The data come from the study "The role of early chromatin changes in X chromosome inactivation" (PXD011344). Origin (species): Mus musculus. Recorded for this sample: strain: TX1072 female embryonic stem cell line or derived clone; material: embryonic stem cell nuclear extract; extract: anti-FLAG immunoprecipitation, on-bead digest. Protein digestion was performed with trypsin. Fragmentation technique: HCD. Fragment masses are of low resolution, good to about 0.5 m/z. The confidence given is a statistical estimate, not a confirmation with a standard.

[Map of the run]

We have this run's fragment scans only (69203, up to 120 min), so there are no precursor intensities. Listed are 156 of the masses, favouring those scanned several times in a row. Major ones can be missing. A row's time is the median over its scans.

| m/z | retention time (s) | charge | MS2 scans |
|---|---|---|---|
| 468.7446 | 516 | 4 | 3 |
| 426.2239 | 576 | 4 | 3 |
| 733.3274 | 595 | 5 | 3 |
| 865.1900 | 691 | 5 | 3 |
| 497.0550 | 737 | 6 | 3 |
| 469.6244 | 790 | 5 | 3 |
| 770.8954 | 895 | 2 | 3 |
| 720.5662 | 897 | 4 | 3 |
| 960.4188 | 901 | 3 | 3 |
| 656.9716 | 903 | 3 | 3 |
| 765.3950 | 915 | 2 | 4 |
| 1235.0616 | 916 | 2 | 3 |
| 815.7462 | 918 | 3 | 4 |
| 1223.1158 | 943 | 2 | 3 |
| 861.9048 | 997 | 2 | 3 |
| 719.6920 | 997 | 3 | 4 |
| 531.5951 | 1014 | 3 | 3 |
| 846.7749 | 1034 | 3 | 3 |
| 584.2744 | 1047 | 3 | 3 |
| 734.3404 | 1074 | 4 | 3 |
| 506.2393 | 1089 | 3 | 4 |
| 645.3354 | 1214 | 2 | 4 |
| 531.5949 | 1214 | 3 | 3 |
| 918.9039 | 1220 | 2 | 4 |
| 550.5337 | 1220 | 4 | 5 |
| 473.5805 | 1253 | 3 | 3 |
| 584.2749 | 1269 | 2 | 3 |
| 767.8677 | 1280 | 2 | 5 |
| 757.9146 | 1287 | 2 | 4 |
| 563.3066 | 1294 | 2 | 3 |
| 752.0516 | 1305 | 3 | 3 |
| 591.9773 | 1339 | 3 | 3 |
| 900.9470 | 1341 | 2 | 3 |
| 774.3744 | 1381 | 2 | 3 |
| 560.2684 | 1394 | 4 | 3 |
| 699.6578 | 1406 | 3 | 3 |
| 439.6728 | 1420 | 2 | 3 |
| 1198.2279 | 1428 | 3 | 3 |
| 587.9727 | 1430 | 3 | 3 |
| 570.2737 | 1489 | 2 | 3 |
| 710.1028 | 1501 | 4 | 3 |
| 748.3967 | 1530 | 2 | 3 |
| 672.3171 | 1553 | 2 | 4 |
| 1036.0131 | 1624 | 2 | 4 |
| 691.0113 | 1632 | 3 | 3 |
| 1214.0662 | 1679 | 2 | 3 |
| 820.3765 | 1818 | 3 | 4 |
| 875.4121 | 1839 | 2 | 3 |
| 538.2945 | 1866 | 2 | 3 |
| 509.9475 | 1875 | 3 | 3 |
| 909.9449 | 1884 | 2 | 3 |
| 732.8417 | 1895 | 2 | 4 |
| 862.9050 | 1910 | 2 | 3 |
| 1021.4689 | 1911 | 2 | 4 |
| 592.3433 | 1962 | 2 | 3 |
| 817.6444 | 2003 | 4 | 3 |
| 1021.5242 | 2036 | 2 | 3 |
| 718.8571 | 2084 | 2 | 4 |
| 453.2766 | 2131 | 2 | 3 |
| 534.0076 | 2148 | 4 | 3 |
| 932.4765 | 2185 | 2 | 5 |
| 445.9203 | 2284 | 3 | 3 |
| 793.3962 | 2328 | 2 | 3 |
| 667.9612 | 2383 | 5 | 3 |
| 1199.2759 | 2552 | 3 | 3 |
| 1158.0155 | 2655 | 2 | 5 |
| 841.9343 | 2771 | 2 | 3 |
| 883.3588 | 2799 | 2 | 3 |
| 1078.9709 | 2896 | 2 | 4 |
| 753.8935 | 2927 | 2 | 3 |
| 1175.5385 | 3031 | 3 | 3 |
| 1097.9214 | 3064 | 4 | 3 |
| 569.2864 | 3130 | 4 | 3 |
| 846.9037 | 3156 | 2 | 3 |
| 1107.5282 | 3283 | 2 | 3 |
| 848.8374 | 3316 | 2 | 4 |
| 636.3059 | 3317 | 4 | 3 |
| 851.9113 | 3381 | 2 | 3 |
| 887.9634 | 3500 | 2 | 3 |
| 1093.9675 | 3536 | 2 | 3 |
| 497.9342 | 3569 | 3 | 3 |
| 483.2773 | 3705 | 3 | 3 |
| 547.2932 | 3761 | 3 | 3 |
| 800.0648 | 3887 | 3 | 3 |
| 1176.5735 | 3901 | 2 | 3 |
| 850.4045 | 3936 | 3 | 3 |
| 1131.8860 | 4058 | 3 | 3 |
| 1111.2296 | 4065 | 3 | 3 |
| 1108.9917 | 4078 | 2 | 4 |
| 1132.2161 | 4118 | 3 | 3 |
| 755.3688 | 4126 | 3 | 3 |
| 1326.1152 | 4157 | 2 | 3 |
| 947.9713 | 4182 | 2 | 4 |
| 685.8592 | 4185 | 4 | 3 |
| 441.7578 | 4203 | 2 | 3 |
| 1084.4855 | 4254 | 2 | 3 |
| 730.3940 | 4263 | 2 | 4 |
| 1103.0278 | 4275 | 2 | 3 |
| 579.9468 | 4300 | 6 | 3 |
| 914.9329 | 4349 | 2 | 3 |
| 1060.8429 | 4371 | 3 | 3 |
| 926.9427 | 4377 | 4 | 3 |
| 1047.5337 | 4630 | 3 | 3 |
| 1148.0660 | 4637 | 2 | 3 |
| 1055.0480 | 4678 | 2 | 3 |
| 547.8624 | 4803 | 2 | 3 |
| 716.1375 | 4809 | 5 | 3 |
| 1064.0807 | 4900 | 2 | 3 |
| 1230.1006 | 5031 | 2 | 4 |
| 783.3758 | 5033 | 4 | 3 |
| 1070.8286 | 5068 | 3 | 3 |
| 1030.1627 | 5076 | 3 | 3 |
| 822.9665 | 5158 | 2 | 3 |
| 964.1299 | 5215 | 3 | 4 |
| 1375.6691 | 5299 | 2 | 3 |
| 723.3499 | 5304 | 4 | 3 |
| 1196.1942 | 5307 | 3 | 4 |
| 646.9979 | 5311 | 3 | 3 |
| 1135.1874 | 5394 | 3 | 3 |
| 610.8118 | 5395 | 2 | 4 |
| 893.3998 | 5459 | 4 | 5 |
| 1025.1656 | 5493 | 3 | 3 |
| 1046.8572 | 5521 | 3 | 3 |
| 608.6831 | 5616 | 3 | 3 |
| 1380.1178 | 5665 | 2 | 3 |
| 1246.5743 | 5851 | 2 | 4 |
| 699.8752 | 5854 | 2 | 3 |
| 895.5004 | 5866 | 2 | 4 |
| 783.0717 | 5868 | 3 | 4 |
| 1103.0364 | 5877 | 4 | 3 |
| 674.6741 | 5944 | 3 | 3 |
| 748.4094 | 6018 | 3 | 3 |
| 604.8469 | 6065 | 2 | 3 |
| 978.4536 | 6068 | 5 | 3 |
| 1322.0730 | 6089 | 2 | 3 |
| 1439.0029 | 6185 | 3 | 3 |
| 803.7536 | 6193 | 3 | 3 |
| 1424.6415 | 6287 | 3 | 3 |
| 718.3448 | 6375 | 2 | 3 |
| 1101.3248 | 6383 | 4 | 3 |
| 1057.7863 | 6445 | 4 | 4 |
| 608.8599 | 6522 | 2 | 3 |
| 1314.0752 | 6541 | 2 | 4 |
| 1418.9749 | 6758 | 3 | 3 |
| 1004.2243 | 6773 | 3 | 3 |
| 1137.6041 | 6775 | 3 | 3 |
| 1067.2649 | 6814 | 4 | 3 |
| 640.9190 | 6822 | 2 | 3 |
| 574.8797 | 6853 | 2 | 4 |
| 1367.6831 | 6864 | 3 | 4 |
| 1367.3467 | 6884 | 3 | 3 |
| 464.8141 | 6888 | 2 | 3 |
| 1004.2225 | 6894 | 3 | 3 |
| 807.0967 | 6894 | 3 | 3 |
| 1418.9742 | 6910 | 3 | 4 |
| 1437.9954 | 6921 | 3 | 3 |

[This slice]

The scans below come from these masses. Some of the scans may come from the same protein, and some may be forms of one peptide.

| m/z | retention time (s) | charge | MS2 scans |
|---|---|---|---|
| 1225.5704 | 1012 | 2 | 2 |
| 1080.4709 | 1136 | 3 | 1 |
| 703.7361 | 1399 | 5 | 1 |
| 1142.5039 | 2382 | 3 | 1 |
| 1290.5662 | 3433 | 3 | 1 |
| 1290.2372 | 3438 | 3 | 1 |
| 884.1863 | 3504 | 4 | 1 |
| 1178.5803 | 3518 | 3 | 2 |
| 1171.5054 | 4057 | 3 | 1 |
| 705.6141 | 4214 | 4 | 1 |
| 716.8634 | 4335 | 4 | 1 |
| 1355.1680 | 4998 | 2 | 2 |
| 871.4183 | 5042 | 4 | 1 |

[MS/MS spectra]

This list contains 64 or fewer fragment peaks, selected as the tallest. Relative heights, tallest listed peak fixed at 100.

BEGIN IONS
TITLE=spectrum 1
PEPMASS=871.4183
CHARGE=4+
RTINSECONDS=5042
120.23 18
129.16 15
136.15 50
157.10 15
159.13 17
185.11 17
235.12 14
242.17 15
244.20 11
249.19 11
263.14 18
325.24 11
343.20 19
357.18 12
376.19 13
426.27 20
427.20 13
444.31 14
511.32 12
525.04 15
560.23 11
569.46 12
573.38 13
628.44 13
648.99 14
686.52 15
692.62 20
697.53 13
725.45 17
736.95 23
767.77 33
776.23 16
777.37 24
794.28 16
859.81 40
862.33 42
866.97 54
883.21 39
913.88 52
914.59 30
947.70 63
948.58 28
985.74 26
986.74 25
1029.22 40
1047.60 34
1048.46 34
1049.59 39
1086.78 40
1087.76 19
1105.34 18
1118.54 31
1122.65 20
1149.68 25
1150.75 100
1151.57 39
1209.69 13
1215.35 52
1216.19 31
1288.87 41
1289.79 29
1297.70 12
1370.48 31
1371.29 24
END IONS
Candidate peptides:
1. SPGTWTIYFEGADYESHLMRENAELAQPLR via the M+1 peak	high
Assigned peaks:
1150.75: y20++
947.70: y16++
866.97: parent-H2O++++
913.88: y23+++
1215.35: y21++
136.15: Y immonium
1288.87: y22++
1086.78: y18++
1029.22: y17++
859.81: b15++ or y22+++
883.21: y15++
1047.60: y26+++
767.77: y20+++
1370.48: y23++
343.20: b4
120.23: F immonium
159.13: W immonium
725.45: b7-H2O
185.11: b2
157.10: a2 or y1-H2O
242.17: b3
686.52: y17+++
648.99: y11++
697.53: y6
511.32: b5-H2O
325.24: b4-H2O

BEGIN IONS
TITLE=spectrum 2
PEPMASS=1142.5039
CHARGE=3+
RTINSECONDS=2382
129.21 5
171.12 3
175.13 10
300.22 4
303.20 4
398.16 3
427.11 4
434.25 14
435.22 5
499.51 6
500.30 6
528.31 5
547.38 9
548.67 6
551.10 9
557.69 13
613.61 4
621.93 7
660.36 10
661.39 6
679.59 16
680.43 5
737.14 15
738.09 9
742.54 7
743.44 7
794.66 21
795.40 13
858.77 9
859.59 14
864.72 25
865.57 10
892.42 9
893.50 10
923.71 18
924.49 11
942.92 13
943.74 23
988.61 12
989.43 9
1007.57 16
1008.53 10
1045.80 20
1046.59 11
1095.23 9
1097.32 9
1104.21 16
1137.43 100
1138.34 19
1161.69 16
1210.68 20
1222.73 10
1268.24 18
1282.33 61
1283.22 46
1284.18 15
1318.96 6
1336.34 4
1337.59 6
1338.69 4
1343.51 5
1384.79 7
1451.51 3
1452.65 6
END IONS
Candidate peptides:
1. RLQESKQKDEDDDEEEDDDVDTMLIMQR	very high
Assigned peaks:
794.66: b13++
1045.80: b17++
923.71: b15++
679.59: b11++
1007.57: y8
737.14: b12++
434.25: y3
557.69: b9++
1008.53: y8 13C
175.13: y1
660.36: y5
547.38: y4
892.42: y7
858.77: b14++
621.93: b10++
742.54: b6
129.21: a1
435.22: y3 13C
303.20: y2
1451.51: y12
398.16: b3

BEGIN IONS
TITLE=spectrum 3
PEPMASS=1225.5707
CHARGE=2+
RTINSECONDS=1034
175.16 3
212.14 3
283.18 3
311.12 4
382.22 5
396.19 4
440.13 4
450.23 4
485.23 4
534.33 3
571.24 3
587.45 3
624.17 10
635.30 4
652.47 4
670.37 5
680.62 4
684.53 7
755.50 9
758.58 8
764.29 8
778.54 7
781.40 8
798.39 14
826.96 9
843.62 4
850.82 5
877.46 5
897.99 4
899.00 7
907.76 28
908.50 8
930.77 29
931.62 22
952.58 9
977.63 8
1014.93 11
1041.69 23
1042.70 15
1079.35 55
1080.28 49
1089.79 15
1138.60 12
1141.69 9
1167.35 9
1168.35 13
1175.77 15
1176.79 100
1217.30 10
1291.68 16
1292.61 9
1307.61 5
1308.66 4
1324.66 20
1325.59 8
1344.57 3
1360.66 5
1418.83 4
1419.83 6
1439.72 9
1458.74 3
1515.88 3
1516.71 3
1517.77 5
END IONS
Candidate peptides: unknown

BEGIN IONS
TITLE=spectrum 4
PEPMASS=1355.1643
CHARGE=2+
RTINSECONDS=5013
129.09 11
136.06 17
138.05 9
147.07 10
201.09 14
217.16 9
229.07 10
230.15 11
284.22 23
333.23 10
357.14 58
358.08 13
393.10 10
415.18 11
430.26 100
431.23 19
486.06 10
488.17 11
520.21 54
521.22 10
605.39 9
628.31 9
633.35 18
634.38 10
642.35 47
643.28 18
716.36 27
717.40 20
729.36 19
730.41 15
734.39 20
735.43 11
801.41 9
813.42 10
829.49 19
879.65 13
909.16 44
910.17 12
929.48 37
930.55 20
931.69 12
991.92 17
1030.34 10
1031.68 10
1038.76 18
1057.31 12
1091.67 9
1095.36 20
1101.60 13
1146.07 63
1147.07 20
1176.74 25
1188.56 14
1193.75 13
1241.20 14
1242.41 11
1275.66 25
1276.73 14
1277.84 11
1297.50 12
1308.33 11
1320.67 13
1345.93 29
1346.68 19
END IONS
Candidate peptides:
1. DLQYITISKEELSSGDSLSPDPWK via the M+1 peak	high
Assigned peaks:
430.26: y3
357.14: b3
520.21: b4
642.35: y5
929.48: y8
1345.93: parent-H2O++
716.36: b6-H2O
1275.66: y12
1176.74: y21++
734.39: b6
930.55: y8 13C
431.23: y3 13C
729.36: y6
829.49: b7-H2O
1038.76: y19++
633.35: b5
643.28: y5 13C
136.06: Y immonium
201.09: a2
1276.73: y12 13C
1188.56: y11
358.08: b3 13C
1320.67: b11
1101.60: y10
129.09: y1-H2O
735.43: b6 13C
229.07: b2
521.22: b4 13C
333.23: y2
147.07: y1
605.39: a5

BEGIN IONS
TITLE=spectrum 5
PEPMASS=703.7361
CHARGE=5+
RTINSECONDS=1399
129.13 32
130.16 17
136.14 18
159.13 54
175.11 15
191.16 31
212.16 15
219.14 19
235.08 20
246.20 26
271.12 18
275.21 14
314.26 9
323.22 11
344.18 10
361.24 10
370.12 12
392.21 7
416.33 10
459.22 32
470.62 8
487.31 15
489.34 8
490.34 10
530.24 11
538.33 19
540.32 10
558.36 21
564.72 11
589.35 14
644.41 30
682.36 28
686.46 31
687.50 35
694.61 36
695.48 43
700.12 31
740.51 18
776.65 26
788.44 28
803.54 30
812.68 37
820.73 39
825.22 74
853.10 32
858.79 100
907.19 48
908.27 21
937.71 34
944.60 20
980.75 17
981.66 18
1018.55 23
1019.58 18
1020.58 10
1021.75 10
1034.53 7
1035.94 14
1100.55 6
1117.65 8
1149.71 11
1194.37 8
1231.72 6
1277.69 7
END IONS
Candidate peptides:
1. M(ox)APPQSQWPNYEEKPHVHTESNHSSIAIQR	high
Assigned peaks:
858.79: y15++ or y22+++
159.13: W immonium
907.19: y16++
687.50: y6
700.12: parent-H2O^5
191.16: a2
1018.55: b17++
219.14: b2
740.51: y13++
136.14: Y immonium
175.11: y1
487.31: y4
1035.94: y18++
344.18: y6++
416.33: y3

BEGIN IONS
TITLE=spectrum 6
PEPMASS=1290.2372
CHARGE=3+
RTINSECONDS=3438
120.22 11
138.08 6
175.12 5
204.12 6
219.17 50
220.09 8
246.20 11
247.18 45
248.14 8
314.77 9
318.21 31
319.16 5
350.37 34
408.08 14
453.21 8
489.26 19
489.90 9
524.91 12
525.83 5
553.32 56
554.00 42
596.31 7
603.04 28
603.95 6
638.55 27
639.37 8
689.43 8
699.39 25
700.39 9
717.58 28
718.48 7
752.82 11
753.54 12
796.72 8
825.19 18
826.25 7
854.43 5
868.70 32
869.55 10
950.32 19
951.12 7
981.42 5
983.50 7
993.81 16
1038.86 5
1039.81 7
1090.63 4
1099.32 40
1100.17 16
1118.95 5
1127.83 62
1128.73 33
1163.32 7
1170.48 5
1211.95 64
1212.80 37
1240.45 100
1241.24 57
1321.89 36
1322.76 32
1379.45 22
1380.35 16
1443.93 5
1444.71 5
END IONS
Candidate peptides:
1. FVAYDEEEEDYGPAGPNSYSGSAGTAVGAYDAPREAR	very high
Assigned peaks:
1240.45: y26++
1211.95: y25++
1127.83: y23++
553.32: y10++
219.17: a2
247.18: b2
1099.32: y22++
1321.89: y27++
350.37: y6++
868.70: y18++
318.21: b3
717.58: y14++
603.04: y11++
638.55: y12++
699.39: y6
1379.45: y28++
950.32: y19++
489.26: y8++
825.19: y17++
993.81: y20++
408.08: y7++
524.91: y9++
752.82: y15++
120.22: F immonium
246.20: y2
314.77: y5++
700.39: y6 13C
796.72: y16++
453.21: a4
983.50: b8
1163.32: y24++
596.31: b5
1443.93: y29++
175.12: y1
854.43: b7

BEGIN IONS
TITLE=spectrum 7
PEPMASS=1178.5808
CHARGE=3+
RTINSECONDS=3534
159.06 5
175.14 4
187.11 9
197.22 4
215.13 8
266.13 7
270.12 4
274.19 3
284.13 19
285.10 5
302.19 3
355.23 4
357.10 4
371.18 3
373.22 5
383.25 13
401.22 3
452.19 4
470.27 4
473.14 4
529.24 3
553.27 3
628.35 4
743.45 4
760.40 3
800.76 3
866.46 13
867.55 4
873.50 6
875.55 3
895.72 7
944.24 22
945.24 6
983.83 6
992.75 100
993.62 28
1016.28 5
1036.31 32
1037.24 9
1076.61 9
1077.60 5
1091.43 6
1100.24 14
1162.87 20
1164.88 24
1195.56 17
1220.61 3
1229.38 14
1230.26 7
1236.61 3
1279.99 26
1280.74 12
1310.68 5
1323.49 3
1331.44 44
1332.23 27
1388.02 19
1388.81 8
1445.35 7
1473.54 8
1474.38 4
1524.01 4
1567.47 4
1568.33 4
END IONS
Candidate peptides:
1. ITSVSTGNLCTEEQSPPPRPEAYPIPTQTYTR	very high
Assigned peaks:
992.75: y17++
1331.44: y23++
1036.31: y18++
1279.99: y22++
1164.88: y20++
944.24: y16++
284.13: b3-H2O
1388.02: y24++
1100.24: y19++
1229.38: y21++
866.46: y7
383.25: b4-H2O
1076.61: y9
187.11: a2
1473.54: y26++
215.13: b2
895.72: y15++
873.50: b9
1016.28: y27+++
1310.68: y11
373.22: a4
867.55: y7 13C
197.22: b2-H2O
1567.47: y28++
175.14: y1
470.27: b5-H2O
1524.01: y27++
628.35: b7-H2O
743.45: b8-NH3
302.19: b3
274.19: a3
760.40: b8
401.22: b4

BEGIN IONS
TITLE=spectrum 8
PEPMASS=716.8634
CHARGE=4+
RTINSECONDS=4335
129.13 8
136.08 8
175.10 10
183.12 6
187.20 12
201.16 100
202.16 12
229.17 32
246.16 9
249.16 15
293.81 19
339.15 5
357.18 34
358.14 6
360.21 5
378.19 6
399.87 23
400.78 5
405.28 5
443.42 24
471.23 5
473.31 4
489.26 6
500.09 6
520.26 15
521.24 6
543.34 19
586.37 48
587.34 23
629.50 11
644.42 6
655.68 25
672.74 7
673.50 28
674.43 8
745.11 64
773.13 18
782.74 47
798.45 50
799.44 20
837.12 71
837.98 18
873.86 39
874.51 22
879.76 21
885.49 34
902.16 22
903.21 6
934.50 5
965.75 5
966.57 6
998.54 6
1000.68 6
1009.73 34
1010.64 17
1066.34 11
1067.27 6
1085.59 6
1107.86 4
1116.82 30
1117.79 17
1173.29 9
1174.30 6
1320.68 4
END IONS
Candidate peptides:
1. DLQYITISKEELSSGDSLSPDPWKR	very high
Assigned peaks:
201.16: a2
837.12: y22+++
745.11: y20+++
798.45: y6
586.37: y4
782.74: y21+++
1009.73: y18++
885.49: y7
357.18: b3
229.17: b2
1116.82: y20++
443.42: y7++
587.34: y4 13C
399.87: y6++
902.16: y16++
879.76: y23+++
799.44: y6 13C
543.34: y9++
293.81: y4++
773.13: y14++
520.26: b4
1066.34: y19++
629.50: y11++
175.10: y1
1173.29: y21++
136.08: Y immonium
358.14: b3 13C
1085.59: y9
489.26: y3
998.54: y8
644.42: y17+++
521.24: b4 13C
1000.68: y18-H2O++
471.23: y3-H2O
339.15: b3-H2O
934.50: b8
1320.68: b11

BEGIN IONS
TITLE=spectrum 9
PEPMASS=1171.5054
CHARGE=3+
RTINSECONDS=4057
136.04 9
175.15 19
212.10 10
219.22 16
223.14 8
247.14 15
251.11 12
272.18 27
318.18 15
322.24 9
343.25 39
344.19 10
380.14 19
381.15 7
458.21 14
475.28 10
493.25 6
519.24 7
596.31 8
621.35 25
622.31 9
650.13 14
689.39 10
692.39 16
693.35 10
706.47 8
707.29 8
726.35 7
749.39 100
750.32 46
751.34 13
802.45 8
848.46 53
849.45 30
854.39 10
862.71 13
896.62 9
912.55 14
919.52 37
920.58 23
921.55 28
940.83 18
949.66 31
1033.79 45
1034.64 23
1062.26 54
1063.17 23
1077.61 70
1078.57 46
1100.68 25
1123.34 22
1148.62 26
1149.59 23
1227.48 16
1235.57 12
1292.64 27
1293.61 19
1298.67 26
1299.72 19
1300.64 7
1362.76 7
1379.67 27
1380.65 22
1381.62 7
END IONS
Relative to scan 6, the neutral mass is about 356.20 Da lighter. Recurring here: that scan's b2, b3, b5, b7 and y1. Moved by the same mass, divided by the ion's charge: that scan's y6 to 343.25 (y3 here), y23++ to 949.66 (y20++ here), y25++ to 1033.79 (y22++ here), y26++ to 1062.26 (y23++ here).
Candidate peptides:
1. FVAYDEEEEDYGPAGPNSYSGSAGTAVGAYDAPR	very high
Assigned peaks:
749.39: y7
1077.61: y11
1062.26: y23++
848.46: y8
1078.57: y11 13C
750.32: y7 13C
1033.79: y22++
343.25: y3
919.52: y9
949.66: y20++
849.45: y8 13C
1292.64: y14
272.18: y2
1379.67: y15
1148.62: y12
621.35: y5
1149.59: y12 13C
920.58: y9 13C
1380.65: y15 13C
1293.61: y14 13C
175.15: y1
219.22: a2
692.39: y6
1227.48: b10
318.18: b3
247.14: b2
458.21: y4
1235.57: y13
854.39: b7
136.04: Y immonium
622.31: y5 13C
707.29: b6-H2O
596.31: b5
1362.76: y15-NH3

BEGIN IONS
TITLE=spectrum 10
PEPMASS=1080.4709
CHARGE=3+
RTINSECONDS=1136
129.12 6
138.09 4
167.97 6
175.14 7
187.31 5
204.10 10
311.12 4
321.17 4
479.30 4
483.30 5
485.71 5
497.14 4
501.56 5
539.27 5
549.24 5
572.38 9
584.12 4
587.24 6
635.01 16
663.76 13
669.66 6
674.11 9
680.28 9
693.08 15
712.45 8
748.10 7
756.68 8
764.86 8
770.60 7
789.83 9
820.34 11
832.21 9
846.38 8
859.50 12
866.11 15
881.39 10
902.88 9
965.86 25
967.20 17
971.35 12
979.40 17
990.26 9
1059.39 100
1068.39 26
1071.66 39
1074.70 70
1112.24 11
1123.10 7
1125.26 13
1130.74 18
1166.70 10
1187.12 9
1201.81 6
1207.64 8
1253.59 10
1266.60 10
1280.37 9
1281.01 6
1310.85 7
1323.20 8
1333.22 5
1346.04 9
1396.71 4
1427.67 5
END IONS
Candidate peptides:
1. KCDSDMWINQSSSVESSTSSQEHLNHSSK via the M+1 peak	moderate
2. KCDSDMWIN(deam)QSSSVESSTSSQEHLNHSSK	very low
A deamidated peptide is hard to tell from a heavier isotope of the unmodified one.
Assigned peaks (top candidate):
1071.66: b20-H2O++
965.86: y18++
1130.74: y21++
979.40: b8
820.34: y15-H2O++
1253.59: y11
204.10: a2
1166.70: y10
680.28: b6
1346.04: y24++
1280.37: y23++
1187.12: y22++
572.38: y5
764.86: y14++
129.12: y1-H2O
549.24: b5
321.17: y3

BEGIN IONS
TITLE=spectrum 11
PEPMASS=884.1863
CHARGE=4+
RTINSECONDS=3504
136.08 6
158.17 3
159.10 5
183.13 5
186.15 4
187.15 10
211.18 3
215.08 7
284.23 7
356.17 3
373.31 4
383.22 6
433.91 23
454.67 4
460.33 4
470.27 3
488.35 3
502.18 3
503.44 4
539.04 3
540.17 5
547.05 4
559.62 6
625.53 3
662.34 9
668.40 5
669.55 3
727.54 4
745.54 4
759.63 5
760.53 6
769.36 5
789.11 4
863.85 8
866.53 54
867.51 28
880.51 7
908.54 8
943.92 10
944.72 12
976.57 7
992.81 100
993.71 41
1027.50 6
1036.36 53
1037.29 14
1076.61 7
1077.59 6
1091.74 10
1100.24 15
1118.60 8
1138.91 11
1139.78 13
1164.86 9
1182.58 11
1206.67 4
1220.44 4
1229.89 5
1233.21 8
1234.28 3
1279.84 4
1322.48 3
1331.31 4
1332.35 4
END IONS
The same neutral mass as scan 7, in a different charge state. Shared peaks include scan 7's y9, y16++, y17++, y18++, y19++, y20++, y22++ and y23++.
Candidate peptides:
1. ITSVSTGNLCTEEQSPPPRPEAYPIPTQTYTR	very high
Assigned peaks:
992.81: y17++
866.53: y7
1036.36: y18++
867.51: y7 13C
433.91: y7++
1100.24: y19++
943.92: y16++
187.15: a2
1164.86: y20++
662.34: y17+++
284.23: b3-H2O
1076.61: y9
215.08: b2
976.57: b10
760.53: b8
136.08: Y immonium
383.22: b4-H2O
668.40: y5
769.36: y6
540.17: y4
1279.84: y22++
1331.31: y23++
1206.67: b12
488.35: b5
158.17: y1-NH3
470.27: b5-H2O

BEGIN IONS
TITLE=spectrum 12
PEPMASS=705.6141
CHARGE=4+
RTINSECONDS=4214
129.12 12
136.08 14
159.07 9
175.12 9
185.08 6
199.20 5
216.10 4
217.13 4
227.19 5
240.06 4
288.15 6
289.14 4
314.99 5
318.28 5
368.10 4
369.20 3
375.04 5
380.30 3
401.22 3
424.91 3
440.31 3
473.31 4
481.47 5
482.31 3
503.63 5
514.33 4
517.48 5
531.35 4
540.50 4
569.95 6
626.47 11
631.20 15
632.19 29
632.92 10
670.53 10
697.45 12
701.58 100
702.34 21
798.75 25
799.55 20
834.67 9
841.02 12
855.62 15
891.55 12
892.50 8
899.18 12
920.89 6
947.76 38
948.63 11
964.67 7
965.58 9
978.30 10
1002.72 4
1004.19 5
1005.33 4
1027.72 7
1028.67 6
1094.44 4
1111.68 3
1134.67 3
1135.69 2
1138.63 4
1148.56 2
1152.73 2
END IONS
Candidate peptides:
1. QQQMHIVDMLSKEIHELQNKVDR	very high
Assigned peaks:
798.75: y13++
631.20: y5
129.12: b2++
626.47: y10++
978.30: y16++
965.58: b16-H2O++
175.12: y1
1027.72: y17++
569.95: y9++
517.48: y4
240.06: b2-NH3
368.10: b3-NH3
1138.63: y9
1094.44: b9-NH3
380.30: y6++
1111.68: b9

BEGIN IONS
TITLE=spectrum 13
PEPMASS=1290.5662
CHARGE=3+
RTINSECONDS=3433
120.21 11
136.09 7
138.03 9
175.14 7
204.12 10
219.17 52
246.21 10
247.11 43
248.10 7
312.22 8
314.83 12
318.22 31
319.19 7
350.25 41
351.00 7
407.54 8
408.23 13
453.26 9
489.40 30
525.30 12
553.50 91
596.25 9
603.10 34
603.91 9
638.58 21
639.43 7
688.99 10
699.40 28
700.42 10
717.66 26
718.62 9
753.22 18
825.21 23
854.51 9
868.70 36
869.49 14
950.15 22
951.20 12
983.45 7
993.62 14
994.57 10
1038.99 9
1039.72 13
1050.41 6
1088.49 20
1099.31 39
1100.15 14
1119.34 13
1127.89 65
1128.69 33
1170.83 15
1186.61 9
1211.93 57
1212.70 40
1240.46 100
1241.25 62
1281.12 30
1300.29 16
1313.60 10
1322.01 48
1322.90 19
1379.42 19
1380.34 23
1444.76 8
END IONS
Candidate peptides:
1. FVAYDEEEEDYGPAGPN(deam)SYSGSAGTAVGAYDAPREAR	low
2. FVAYDEEEEDYGPAGPNSYSGSAGTAVGAYDAPREAR via the M+1 peak	very low
Assigned peaks (top candidate):
1240.46: y26++
553.50: y10++
1127.89: y23++
1211.93: y25++
219.17: a2
1322.01: y27++
247.11: b2
350.25: y6++
1099.31: y22++
868.70: y18++
603.10: y11++
318.22: b3
489.40: y8++
699.40: y6
717.66: y14++
825.21: y17++
950.15: y19++
638.58: y12++
1088.49: y10-NH3
753.22: y15++
993.62: y20++
314.83: y5++
246.21: y2
700.42: y6 13C
688.99: y13++
854.51: b7
453.26: a4
596.25: b5
1186.61: y11-H2O
407.54: y7++
175.14: y1
983.45: b8
136.09: Y immonium

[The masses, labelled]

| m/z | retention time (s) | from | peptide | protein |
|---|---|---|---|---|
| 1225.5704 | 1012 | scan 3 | not assigned | - |
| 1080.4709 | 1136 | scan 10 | KCDSDMWINQSSSVESSTSSQEHLNHSSK via the M+1 peak (uncertain) | Afdn |
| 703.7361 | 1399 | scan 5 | M(ox)APPQSQWPNYEEKPHVHTESNHSSIAIQR | Afdn |
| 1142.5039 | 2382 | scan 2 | RLQESKQKDEDDDEEEDDDVDTMLIMQR | Afdn |
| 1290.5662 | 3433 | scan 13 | FVAYDEEEEDYGPAGPN(deam)SYSGSAGTAVGAYDAPREAR (only a guess) | Afdn, if the peptide is right |
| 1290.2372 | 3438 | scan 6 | FVAYDEEEEDYGPAGPNSYSGSAGTAVGAYDAPREAR | Afdn |
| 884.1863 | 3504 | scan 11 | ITSVSTGNLCTEEQSPPPRPEAYPIPTQTYTR | Afdn |
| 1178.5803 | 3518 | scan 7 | ITSVSTGNLCTEEQSPPPRPEAYPIPTQTYTR | Afdn |
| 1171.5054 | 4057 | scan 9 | FVAYDEEEEDYGPAGPNSYSGSAGTAVGAYDAPR | Afdn |
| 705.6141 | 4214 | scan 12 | QQQMHIVDMLSKEIHELQNKVDR | Afdn |
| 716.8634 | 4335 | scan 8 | DLQYITISKEELSSGDSLSPDPWKR | Afdn |
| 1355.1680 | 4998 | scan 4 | DLQYITISKEELSSGDSLSPDPWK via the M+1 peak | Afdn |
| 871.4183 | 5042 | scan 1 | SPGTWTIYFEGADYESHLMRENAELAQPLR via the M+1 peak | Afdn |

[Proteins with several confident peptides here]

- Scans 1, 2, 4, 5, 6, 7, 8, 9, 10, 11 and 12: 10 peptides of Afadin (Afdn, Q9QZQ1). These scans cover residues 973-1002, 1197-1228, 1242-1271, 1299-1327, 1492-1516, 1525-1547, 1567-1594 and 1728-1764 of its 1820 residues. Scan 13 may belong here too.